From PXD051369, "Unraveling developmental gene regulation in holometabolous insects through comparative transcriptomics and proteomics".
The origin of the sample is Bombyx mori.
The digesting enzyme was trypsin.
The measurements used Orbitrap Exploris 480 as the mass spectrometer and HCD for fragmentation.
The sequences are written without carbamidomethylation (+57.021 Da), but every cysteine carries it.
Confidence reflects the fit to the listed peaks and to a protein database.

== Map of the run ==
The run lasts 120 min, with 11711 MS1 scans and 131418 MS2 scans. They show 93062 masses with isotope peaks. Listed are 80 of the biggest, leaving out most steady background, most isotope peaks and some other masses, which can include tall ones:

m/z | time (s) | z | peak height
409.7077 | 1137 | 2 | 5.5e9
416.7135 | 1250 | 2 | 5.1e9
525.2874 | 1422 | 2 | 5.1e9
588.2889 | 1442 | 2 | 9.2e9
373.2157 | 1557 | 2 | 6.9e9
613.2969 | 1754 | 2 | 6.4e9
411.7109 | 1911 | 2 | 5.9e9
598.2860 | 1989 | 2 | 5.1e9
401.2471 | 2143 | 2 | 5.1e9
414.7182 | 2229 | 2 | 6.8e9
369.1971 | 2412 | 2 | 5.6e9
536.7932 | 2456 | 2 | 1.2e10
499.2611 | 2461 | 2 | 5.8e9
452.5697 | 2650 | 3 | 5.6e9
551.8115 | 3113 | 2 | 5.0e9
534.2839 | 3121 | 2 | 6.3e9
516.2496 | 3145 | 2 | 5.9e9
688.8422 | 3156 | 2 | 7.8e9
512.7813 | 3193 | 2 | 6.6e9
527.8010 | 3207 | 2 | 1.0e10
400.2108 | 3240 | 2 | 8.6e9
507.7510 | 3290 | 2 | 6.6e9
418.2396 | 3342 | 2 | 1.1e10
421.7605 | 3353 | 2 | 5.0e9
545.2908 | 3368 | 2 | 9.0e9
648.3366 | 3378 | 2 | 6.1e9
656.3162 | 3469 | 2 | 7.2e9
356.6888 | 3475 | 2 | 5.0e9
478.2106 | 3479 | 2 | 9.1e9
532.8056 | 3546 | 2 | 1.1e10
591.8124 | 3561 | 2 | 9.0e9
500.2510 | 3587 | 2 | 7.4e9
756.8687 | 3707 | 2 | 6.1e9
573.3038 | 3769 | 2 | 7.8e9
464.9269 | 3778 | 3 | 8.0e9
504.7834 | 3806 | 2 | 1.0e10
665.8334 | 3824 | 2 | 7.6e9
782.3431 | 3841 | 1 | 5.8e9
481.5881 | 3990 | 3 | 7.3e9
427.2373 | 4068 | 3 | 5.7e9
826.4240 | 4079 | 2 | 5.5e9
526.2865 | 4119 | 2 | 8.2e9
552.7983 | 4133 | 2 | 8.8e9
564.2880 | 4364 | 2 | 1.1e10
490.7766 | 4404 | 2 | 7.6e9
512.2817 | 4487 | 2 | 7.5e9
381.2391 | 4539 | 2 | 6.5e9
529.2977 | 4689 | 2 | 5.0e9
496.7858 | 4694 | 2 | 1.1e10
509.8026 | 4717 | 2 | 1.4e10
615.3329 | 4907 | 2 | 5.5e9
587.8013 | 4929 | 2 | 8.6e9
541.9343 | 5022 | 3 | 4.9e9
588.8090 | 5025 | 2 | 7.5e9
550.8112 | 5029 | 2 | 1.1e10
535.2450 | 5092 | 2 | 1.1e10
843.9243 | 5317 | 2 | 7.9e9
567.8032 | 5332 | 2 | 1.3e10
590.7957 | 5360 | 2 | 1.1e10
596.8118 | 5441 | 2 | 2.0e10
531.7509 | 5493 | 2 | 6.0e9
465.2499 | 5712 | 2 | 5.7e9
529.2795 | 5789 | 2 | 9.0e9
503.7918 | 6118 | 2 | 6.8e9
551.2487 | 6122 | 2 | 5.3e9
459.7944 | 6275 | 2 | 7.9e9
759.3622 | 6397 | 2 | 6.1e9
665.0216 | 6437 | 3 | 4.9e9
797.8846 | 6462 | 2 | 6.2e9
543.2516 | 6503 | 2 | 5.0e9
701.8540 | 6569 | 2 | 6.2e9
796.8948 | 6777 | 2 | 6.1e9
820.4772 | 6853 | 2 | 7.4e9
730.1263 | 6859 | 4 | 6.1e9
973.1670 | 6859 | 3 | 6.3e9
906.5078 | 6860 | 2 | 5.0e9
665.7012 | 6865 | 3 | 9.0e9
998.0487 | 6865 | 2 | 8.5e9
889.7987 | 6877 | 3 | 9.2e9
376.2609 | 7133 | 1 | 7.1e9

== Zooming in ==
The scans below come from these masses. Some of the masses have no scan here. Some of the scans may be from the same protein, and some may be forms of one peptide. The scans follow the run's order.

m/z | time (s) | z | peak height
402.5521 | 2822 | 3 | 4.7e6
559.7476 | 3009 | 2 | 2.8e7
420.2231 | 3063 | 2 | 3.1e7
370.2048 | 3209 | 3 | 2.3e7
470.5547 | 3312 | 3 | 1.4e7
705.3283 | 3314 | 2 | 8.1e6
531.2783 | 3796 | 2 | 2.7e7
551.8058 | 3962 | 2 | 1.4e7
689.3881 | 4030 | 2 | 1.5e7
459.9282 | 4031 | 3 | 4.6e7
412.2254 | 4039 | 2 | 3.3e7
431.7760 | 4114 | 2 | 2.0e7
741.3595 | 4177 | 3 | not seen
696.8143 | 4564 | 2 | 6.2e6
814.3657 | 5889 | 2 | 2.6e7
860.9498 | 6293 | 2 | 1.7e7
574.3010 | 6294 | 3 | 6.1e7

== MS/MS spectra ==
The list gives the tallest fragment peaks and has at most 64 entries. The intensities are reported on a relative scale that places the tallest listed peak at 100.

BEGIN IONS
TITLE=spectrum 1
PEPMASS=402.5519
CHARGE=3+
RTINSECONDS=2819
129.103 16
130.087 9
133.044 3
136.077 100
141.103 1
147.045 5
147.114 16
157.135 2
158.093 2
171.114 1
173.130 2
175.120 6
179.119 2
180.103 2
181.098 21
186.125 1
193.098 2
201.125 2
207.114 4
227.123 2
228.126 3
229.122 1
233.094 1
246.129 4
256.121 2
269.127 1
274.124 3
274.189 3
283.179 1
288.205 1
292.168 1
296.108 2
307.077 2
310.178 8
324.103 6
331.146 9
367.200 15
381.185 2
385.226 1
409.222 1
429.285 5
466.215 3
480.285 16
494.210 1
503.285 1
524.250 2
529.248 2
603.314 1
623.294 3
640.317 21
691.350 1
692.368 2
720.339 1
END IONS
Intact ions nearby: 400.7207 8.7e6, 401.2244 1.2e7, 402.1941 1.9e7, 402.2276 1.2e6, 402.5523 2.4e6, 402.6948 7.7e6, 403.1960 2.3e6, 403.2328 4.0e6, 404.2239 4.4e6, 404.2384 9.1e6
Peptide call: IM[+15.9949]GPNFTPGKK (90%)
Fragment matches:
129.103,y1-H2O+
130.087,y1-NH3+
147.114,y1+
429.285,y4+
529.248,b5+

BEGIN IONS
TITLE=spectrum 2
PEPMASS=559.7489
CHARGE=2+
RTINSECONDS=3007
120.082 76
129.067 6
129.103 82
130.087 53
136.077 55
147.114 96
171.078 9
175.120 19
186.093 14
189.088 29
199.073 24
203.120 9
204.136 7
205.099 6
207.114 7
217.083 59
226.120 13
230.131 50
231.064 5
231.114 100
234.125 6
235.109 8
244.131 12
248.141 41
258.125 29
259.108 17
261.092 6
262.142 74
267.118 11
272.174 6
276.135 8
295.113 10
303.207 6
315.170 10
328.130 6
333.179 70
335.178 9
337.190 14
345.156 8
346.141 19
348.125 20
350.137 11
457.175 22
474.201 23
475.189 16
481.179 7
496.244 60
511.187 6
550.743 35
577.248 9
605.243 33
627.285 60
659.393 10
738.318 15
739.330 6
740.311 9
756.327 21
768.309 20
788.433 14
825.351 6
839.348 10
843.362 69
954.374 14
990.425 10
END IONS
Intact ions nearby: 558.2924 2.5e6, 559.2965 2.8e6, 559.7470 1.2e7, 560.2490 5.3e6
Peptide call: QFSEMYADK (99%)
Fragment matches:
120.082,F immonium
129.103,y1-H2O+
130.087,y1-NH3+
136.077,Y immonium
147.114,y1+
189.088,internal SE-CO
199.073,internal SE-H2O
207.114,internal FS-CO
217.083,internal SE
235.109,internal FS
244.131,y2-H2O+
248.141,a2+
258.125,b2-H2O+
259.108,b2-NH3+
261.092,internal EM
262.142,y2+
267.118,internal MY-CO
276.135,b2+
295.113,internal MY
315.170,y3-H2O+
333.179,y3+
345.156,b3-H2O+
346.141,b3-NH3+
348.125,internal SEM
350.137,internal YAD
474.201,b4-H2O+
475.189,b4-NH3+
481.179,internal MYAD
496.244,y4+
511.187,internal SEMY
550.743,parent-H2O++
605.243,b5-H2O+
627.285,y5+
738.318,y6-H2O+
756.327,y6+
768.309,b6-H2O+
825.351,y7-H2O+
839.348,b7-H2O+
843.362,y7+
954.374,b8-H2O+
990.425,y8+

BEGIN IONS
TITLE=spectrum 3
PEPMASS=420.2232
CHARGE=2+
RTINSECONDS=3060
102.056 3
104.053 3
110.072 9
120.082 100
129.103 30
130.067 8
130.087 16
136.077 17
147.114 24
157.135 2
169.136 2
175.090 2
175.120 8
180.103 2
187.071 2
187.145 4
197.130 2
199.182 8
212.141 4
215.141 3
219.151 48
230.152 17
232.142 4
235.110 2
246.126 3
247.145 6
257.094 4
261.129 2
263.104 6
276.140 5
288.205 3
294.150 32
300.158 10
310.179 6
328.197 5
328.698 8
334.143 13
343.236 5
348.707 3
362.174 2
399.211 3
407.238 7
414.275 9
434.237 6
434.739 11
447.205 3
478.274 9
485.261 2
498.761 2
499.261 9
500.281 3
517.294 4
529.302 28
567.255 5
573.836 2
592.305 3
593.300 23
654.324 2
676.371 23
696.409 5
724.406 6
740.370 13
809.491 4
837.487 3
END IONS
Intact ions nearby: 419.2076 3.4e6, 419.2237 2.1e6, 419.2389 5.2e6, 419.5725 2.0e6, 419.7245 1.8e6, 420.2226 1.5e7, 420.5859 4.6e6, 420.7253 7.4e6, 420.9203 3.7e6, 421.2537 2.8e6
Peptide call: VFDAIM[+15.9949]K (99%)
Fragment matches:
104.053,M immonium
120.082,F immonium
129.103,y1-H2O+
130.087,y1-NH3+
147.114,y1+
187.071,internal DA
219.151,a2+
230.152,y2-CH4SO+
235.110,internal FD-CO
247.145,b2+
261.129,internal IM[+15.9949]
263.104,internal FD
276.140,y2-H2O+
294.150,y2+
300.158,internal DAI
334.143,internal FDA
343.236,y3-CH4SO+
362.174,b3+
407.238,y3+
414.275,y4-CH4SO+
478.274,y4+
529.302,y5-CH4SO+
593.300,y5+
676.371,y6-CH4SO+
740.370,y6+

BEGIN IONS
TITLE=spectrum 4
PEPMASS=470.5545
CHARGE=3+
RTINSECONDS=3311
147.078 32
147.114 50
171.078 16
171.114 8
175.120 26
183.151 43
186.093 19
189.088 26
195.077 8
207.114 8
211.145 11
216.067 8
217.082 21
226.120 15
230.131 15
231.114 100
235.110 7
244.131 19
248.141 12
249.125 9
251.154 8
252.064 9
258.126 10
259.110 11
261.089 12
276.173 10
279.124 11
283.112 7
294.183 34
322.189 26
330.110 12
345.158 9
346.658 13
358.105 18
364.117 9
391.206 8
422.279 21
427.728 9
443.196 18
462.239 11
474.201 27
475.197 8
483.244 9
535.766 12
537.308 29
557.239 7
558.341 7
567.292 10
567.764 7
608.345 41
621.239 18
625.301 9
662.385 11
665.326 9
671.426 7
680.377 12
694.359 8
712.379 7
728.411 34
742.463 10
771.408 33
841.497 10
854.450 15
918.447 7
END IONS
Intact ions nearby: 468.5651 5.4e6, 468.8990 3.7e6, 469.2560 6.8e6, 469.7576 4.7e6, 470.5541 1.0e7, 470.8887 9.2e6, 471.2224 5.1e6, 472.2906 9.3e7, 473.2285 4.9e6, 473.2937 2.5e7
Peptide call: QFSEM[+15.9949]YADKFK (99%)
Fragment matches:
147.114,y1+
248.141,a2+
258.126,b2-H2O+
259.110,b2-NH3+
276.173,y2-H2O+
294.183,y2+
345.158,b3-H2O+
364.117,internal SEM[+15.9949]
422.279,y3+
462.239,internal ADKF
474.201,b4-H2O+
535.766,y9-CH4SO++
537.308,y4+
567.764,y9++
608.345,y5+
621.239,b5-H2O+
771.408,y6+
854.450,y7-CH4SO+
918.447,y7+

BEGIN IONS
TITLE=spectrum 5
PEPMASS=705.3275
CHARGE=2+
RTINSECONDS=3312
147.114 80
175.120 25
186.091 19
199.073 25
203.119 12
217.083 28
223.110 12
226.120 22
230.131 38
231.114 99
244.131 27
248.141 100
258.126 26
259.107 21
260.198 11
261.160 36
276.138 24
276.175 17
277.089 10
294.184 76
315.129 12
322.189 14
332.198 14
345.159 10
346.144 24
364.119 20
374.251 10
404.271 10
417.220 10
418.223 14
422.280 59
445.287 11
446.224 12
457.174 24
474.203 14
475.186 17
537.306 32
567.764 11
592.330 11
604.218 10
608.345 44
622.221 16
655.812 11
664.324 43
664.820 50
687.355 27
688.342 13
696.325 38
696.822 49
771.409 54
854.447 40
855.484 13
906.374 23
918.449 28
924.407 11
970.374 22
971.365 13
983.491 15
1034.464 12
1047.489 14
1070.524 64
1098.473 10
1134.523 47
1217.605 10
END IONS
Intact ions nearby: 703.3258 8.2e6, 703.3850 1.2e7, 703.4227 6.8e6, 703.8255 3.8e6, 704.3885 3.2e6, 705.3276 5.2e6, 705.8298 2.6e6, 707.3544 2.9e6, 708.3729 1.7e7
Same neutral mass as scan 4, in a different charge state and at about the same time. Shared peaks include that scan's y1+, y2+, y3+, y4+, y5+, y6+, y7+ and y9++.
Peptide call: QFSEM[+15.9949]YADKFK (99%)
Fragment matches:
147.114,y1+
199.073,internal SE-H2O
217.083,internal SE
244.131,internal DK
248.141,a2+
258.126,b2-H2O+
259.107,b2-NH3+
276.138,b2+
276.175,y2-H2O+
277.089,internal EM[+15.9949]
294.184,y2+
345.159,b3-H2O+
346.144,b3-NH3+
364.119,internal SEM[+15.9949]
404.271,y3-H2O+
422.280,y3+
474.203,b4-H2O+
475.186,b4-NH3+
537.306,y4+
567.764,y9++
608.345,y5+
622.221,b5-NH3+
696.325,parent-H2O++
696.822,parent-NH3++
771.409,y6+
854.447,y7-CH4SO+
918.449,y7+
970.374,b8-H2O+
983.491,y8-CH4SO+
1047.489,y8+
1070.524,y9-CH4SO+
1098.473,b9-H2O+
1134.523,y9+

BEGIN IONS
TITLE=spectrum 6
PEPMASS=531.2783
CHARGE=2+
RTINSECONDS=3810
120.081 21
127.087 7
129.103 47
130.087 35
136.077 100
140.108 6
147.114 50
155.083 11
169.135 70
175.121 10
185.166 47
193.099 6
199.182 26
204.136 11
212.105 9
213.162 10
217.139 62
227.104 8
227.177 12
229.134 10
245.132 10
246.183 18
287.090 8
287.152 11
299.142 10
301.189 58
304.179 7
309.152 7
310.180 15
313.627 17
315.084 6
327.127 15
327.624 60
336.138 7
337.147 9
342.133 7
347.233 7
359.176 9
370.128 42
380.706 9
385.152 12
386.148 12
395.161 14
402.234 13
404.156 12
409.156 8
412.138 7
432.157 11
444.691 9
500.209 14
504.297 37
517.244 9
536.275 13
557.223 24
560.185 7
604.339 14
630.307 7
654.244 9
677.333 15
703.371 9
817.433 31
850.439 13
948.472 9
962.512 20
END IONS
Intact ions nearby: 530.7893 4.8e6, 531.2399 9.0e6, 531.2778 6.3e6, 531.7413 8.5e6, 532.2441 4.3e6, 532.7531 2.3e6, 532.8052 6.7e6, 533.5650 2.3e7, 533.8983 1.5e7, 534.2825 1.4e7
Peptide call: IMGPNFTPGK (99%)
Fragment matches:
120.081,F immonium
129.103,y1-H2O+
130.087,y1-NH3+
147.114,y1+
204.136,y2+
217.139,a2+
245.132,b2+
301.189,y3+
359.176,internal PNF
380.706,y7++
402.234,y4+
817.433,y8+
948.472,y9+

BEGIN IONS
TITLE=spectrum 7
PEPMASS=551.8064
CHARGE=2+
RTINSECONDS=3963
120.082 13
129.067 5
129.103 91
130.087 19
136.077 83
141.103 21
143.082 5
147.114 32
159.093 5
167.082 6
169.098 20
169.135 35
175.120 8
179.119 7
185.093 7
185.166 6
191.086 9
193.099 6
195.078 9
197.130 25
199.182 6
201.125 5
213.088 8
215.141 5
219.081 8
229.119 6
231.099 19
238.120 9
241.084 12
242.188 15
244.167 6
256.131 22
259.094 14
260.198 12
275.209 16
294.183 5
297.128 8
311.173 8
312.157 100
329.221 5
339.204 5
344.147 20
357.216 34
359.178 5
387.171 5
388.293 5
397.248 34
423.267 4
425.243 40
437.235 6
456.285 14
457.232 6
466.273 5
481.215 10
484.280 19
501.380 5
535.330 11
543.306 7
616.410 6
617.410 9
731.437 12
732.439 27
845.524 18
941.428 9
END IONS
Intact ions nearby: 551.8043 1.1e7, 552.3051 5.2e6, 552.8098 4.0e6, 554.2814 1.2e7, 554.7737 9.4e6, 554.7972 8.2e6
Peptide call: EEIDDLLKK (99%)
Fragment matches:
129.103,y1-H2O+
130.087,y1-NH3+
147.114,y1+
231.099,a2+
241.084,b2-H2O+
259.094,b2+
275.209,y2+
357.216,y6-H2O++
388.293,y3+
501.380,y4+
616.410,y5+
731.437,y6+

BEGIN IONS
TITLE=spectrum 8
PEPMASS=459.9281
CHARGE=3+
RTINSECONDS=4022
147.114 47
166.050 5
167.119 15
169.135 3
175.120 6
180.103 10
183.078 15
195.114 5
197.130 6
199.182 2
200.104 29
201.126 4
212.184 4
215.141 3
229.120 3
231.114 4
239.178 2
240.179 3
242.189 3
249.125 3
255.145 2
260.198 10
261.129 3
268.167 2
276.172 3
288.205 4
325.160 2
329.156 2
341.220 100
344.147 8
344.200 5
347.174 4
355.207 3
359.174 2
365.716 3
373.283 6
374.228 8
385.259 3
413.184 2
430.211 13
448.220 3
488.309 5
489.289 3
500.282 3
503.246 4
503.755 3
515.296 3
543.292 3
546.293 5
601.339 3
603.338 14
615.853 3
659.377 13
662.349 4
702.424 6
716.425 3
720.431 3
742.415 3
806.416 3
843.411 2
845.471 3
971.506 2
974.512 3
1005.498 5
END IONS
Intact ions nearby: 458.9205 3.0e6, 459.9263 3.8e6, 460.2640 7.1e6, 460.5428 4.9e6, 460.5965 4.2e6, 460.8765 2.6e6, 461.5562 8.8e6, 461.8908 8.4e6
Peptide call: FKKEEIDDLLK (99%)
Fragment matches:
147.114,y1+
242.189,y2-H2O+
260.198,y2+
276.172,b2+
344.147,internal IDD
373.283,y3+
488.309,y4+
503.246,b8++
515.296,b4-H2O+
543.292,y9-NH3++
603.338,y5+
615.853,y10++
662.349,b5+
716.425,y6+
845.471,y7+
974.512,y8+
1005.498,b8+

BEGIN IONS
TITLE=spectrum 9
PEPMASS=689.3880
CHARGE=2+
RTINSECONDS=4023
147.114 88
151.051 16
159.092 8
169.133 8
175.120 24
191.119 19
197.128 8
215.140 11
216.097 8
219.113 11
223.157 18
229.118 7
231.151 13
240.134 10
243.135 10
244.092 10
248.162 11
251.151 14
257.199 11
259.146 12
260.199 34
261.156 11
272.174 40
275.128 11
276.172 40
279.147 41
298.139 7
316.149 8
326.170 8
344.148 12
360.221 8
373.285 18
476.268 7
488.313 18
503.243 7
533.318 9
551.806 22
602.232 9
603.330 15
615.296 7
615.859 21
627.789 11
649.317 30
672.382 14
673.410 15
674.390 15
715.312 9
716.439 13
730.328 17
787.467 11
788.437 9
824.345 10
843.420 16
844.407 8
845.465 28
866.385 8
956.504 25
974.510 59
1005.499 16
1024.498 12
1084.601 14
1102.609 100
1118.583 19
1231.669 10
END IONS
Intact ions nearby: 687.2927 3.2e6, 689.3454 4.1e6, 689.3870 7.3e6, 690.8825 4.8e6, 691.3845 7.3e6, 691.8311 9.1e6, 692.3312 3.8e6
Same neutral mass as scan 8, at another charge and at about the same time. Recurring here: scan 8's y1+, y2+, y3+, y4+, y5+, y7+, y8+ and y10++.
Peptide call: FKKEEIDDLLK (99%)
Fragment matches:
147.114,y1+
215.140,internal EI-CO
229.118,internal ID
243.135,internal EI
257.199,internal KK
259.146,b2-NH3+
260.199,y2+
276.172,b2+
344.148,internal IDD
373.285,y3+
488.313,y4+
533.318,b4+
551.806,y9++
603.330,y5+
615.859,y10++
845.465,y7+
956.504,y8-H2O+
974.510,y8+
1005.499,b8+
1084.601,y9-H2O+
1102.609,y9+
1118.583,b9+
1231.669,b10+

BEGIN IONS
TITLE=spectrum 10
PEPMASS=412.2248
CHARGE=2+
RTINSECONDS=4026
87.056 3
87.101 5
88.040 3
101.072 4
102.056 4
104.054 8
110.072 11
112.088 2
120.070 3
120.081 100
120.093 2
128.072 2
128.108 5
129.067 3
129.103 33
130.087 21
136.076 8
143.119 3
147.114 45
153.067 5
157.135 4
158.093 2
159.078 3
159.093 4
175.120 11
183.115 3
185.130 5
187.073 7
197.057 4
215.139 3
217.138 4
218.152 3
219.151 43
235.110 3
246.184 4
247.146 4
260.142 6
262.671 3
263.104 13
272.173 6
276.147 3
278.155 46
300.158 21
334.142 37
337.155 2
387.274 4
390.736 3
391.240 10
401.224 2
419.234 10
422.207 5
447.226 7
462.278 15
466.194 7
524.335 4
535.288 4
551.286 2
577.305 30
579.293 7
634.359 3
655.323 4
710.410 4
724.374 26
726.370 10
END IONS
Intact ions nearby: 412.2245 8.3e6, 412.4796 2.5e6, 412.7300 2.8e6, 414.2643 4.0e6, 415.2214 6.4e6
Relative to scan 3, the neutral mass is about 16.00 Da lighter. The peaks in common include that scan's b2+ and y1+. Moved by the same mass: that scan's y2+ to 278.155, y3+ to 391.240, y4+ to 462.278, y5+ to 577.305, y6+ to 724.374.
Peptide call: VFDAIMK (99%)
Fragment matches:
88.040,D immonium
104.054,M immonium
120.081,F immonium
129.103,y1-H2O+
130.087,y1-NH3+
147.114,y1+
157.135,internal AI-CO
159.078,internal DA-CO
185.130,internal AI
187.073,internal DA
219.151,a2+
235.110,internal FD-CO
247.146,b2+
260.142,y2-H2O+
263.104,internal FD
278.155,y2+
300.158,internal DAI
334.142,internal FDA
391.240,y3+
447.226,internal FDAI
462.278,y4+
577.305,y5+
724.374,y6+

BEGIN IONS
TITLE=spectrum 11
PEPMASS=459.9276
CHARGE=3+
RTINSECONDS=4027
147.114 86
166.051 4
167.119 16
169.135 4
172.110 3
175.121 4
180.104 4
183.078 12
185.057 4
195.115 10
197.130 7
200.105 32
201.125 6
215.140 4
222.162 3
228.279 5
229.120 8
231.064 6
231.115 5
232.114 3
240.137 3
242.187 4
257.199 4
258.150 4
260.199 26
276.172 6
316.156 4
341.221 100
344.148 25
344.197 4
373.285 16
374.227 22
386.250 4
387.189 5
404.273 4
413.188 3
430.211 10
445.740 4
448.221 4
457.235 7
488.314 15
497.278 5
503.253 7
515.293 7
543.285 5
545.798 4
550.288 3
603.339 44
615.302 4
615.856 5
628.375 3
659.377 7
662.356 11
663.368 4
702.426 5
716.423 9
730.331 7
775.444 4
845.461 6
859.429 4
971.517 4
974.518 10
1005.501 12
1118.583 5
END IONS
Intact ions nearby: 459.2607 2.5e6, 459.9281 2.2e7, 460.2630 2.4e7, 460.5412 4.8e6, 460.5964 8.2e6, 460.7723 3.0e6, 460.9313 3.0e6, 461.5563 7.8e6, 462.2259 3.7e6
The same neutral mass as scan 9, in a different charge state and at about the same time. Shared peaks include that scan's y1+, y2+, y3+, y4+, y5+, y7+, y8+ and y10++.
Peptide call: FKKEEIDDLLK (99%)
Fragment matches:
147.114,y1+
201.125,internal ID-CO
229.120,internal ID
231.064,internal DD
242.187,y2-H2O+
257.199,internal KK
258.150,b4-H2O++
260.199,y2+
276.172,b2+
344.148,internal IDD
373.285,y3+
387.189,internal KEE
404.273,b3+
445.740,b7++
457.235,internal IDDL
488.314,y4+
503.253,b8++
603.339,y5+
615.856,y10++
662.356,b5+
716.423,y6+
775.444,b6+
845.461,y7+
974.518,y8+
1005.501,b8+
1118.583,b9+

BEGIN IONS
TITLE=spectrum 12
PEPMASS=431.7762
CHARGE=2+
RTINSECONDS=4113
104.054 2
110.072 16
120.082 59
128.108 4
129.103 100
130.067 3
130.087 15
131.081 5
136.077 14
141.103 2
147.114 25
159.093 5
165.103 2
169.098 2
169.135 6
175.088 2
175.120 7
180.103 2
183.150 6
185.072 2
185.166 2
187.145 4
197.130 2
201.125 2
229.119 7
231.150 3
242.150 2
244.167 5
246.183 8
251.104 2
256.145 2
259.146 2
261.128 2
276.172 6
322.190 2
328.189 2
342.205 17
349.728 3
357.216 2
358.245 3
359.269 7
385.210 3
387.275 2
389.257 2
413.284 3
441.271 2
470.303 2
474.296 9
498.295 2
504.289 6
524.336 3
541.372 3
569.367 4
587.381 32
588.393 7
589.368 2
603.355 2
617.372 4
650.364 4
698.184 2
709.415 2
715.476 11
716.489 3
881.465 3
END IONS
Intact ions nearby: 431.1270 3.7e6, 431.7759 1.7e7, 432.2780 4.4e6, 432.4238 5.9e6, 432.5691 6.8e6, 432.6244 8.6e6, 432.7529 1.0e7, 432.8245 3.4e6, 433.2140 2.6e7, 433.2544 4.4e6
Peptide call: FKIDLVK (95%)
Fragment matches:
120.082,F immonium
129.103,y1-H2O+
130.087,y1-NH3+
147.114,y1+
201.125,internal ID-CO
229.119,internal ID
246.183,y2+
259.146,b2-NH3+
276.172,b2+
328.189,internal DLV
342.205,internal IDL
349.728,y6-NH3++
357.216,internal KID
358.245,y6++
359.269,y3+
389.257,b3+
441.271,internal IDLV
470.303,internal KIDL
474.296,y4+
504.289,b4+
569.367,y5-H2O+
587.381,y5+
617.372,b5+
715.476,y6+

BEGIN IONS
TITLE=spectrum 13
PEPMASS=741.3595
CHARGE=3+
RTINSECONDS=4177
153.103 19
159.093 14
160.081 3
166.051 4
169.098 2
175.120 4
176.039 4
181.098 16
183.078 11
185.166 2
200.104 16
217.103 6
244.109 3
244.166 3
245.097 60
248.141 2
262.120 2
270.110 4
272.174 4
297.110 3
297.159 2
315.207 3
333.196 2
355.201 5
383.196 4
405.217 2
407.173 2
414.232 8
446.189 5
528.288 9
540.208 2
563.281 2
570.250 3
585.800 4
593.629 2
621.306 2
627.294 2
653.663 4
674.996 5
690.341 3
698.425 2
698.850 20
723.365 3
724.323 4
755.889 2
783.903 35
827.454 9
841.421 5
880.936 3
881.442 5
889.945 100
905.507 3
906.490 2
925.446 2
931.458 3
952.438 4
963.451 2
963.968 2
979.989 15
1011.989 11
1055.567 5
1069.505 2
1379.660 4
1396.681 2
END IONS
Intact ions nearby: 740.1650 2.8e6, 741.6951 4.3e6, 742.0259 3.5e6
Peptide call: AQPM[+15.9949]PDGLPEDIDEGRVNPR (99%)
Fragment matches:
175.120,y1+
183.078,b2-NH3+
200.104,b2+
217.103,internal PM[+15.9949]-CO
245.097,internal PM[+15.9949]
270.110,internal PDG
272.174,y2+
297.159,b3+
383.196,internal PDGL
414.232,y7++
528.288,y9++
585.800,y10++
674.996,y18+++
690.341,y12-NH3++
698.850,y12++
783.903,y14++
827.454,y7+
841.421,y15++
880.936,y16-H2O++
881.442,y16-H2O++ 13C
889.945,y16++
979.989,y18-CH4SO++
1011.989,y18++
1055.567,y9+
1379.660,y12-NH3+
1396.681,y12+

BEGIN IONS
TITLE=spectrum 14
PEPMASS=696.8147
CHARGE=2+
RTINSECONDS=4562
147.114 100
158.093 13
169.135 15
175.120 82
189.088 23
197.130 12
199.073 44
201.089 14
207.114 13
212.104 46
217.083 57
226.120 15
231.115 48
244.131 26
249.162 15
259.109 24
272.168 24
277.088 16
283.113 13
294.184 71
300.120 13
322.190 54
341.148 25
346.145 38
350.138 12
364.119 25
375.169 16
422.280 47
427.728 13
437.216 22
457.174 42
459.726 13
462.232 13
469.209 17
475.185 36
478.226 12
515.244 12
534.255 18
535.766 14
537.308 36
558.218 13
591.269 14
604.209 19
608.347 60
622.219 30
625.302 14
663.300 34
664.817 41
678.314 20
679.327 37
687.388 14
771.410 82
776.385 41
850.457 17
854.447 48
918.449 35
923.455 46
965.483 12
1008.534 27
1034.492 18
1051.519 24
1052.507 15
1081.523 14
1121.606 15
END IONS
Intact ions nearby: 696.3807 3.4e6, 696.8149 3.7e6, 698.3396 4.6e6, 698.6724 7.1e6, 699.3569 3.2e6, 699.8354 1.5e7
Against scan 5, the neutral mass is about 17.03 Da lighter. The peaks in common include scan 5's y1+, y2+, y3+, y4+, y5+, y6+ and y7+. Shifted by that mass: that scan's b2+ to 259.109.
Peptide call: [-17.0265]-QFSEM[+15.9949]YADKFK (99%)
Fragment matches:
147.114,y1+
231.115,a2+
259.109,b2+
294.184,y2+
346.145,b3+
350.138,internal YAD
364.119,internal SEM[+15.9949]
422.280,y3+
427.728,y7-CH4SO++
457.174,b4-H2O+
459.726,y7++
475.185,b4+
515.244,y8-H2O++
537.308,y4+
604.209,b5-H2O+
608.347,y5+
622.219,b5+
664.817,parent-CH4SO++
771.410,y6+
854.447,y7-CH4SO+
918.449,y7+

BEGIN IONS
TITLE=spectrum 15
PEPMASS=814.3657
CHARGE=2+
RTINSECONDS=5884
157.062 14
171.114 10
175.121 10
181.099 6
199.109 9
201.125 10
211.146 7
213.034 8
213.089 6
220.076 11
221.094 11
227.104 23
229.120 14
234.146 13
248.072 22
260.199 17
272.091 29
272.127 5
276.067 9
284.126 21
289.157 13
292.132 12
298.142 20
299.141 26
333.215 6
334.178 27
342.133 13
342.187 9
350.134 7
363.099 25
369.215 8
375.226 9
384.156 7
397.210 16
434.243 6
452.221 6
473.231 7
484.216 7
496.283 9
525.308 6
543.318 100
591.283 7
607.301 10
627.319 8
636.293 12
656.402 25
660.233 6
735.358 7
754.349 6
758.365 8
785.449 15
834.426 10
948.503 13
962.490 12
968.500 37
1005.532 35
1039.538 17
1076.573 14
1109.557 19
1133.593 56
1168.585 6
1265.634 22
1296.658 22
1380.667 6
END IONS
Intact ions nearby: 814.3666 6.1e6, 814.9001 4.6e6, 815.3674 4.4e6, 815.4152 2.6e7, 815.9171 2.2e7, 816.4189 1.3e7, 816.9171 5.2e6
Peptide call: SCDPEAPLMMYVSK (99%)
Fragment matches:
220.076,a2+
234.146,y2+
248.072,b2+
298.142,internal PEA
333.215,y3+
342.133,internal DPE
342.187,internal PLM
363.099,b3+
473.231,internal PLMM
496.283,y4+
627.319,y5+
636.293,internal PLMMY
660.233,b6+
735.358,internal PLMMYV
758.365,y6+
968.500,y8+
1039.538,y9+
1168.585,y10+
1265.634,y11+
1380.667,y12+

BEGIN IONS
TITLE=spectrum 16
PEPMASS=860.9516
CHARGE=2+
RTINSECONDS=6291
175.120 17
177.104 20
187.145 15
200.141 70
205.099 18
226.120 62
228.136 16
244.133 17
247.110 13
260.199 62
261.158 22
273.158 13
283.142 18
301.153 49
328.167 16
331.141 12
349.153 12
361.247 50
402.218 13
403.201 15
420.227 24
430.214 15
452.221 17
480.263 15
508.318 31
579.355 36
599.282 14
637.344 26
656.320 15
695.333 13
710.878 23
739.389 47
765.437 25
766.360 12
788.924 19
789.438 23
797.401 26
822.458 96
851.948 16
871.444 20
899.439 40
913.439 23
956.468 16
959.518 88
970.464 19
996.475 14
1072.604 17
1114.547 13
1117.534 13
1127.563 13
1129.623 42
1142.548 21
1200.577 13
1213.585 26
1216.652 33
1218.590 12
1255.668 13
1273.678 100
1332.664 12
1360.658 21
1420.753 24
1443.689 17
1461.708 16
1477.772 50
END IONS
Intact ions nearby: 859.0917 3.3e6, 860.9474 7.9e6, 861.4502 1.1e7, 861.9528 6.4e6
Peptide call: GSVGFGSGLHGWAFTLK (99%)
Fragment matches:
177.104,internal GF-CO
205.099,internal GF
226.120,b3-H2O+
244.133,b3+
260.199,y2+
273.158,a4+
283.142,b4-H2O+
301.153,b4+
349.153,internal GFGS
361.247,y3+
430.214,b5-H2O+
480.263,y8++
508.318,y4+
579.355,y5+
637.344,y12++
710.878,y13++
739.389,y14++
765.437,y6+
788.924,y15++
822.458,y7+
851.948,parent-H2O++
871.444,a10+
899.439,b10+
956.468,b11+
959.518,y8+
1072.604,y9+
1114.547,a12+
1129.623,y10+
1142.548,b12+
1213.585,b13+
1216.652,y11+
1255.668,y12-H2O+
1273.678,y12+
1332.664,a14+
1360.658,b14+
1420.753,y13+
1443.689,b15-H2O+
1461.708,b15+
1477.772,y14+

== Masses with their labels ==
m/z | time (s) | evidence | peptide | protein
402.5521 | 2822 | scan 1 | IM[+15.9949]GPNFTPGKK | tef2
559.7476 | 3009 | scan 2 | QFSEMYADK | tef2
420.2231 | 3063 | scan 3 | VFDAIM[+15.9949]K | tef2
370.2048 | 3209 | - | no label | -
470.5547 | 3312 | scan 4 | QFSEM[+15.9949]YADKFK | tef2
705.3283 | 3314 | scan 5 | QFSEM[+15.9949]YADKFK | tef2
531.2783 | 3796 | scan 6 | IMGPNFTPGK | tef2
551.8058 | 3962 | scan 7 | EEIDDLLKK | tef2
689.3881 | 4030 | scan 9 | FKKEEIDDLLK | tef2
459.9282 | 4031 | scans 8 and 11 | FKKEEIDDLLK | tef2
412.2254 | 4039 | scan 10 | VFDAIMK | tef2
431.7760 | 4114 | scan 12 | FKIDLVK | tef2
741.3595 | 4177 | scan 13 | AQPM[+15.9949]PDGLPEDIDEGRVNPR | tef2
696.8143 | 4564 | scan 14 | [-17.0265]-QFSEM[+15.9949]YADKFK | tef2
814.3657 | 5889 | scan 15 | SCDPEAPLMMYVSK | tef2
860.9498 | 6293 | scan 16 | GSVGFGSGLHGWAFTLK | tef2
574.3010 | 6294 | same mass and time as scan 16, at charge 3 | GSVGFGSGLHGWAFTLK | tef2

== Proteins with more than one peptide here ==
- Scans 1, 2, 3, 4, 5, 6, 7, 8, 9, 10, 11, 12, 13, 14, 15 and 16: 11 peptides of Translation elongation factor 2 (tef2, Q1HPK6). These scans cover residues 213-245, 286-304, 373-386, 415-425 and 592-611 of its 844 residues.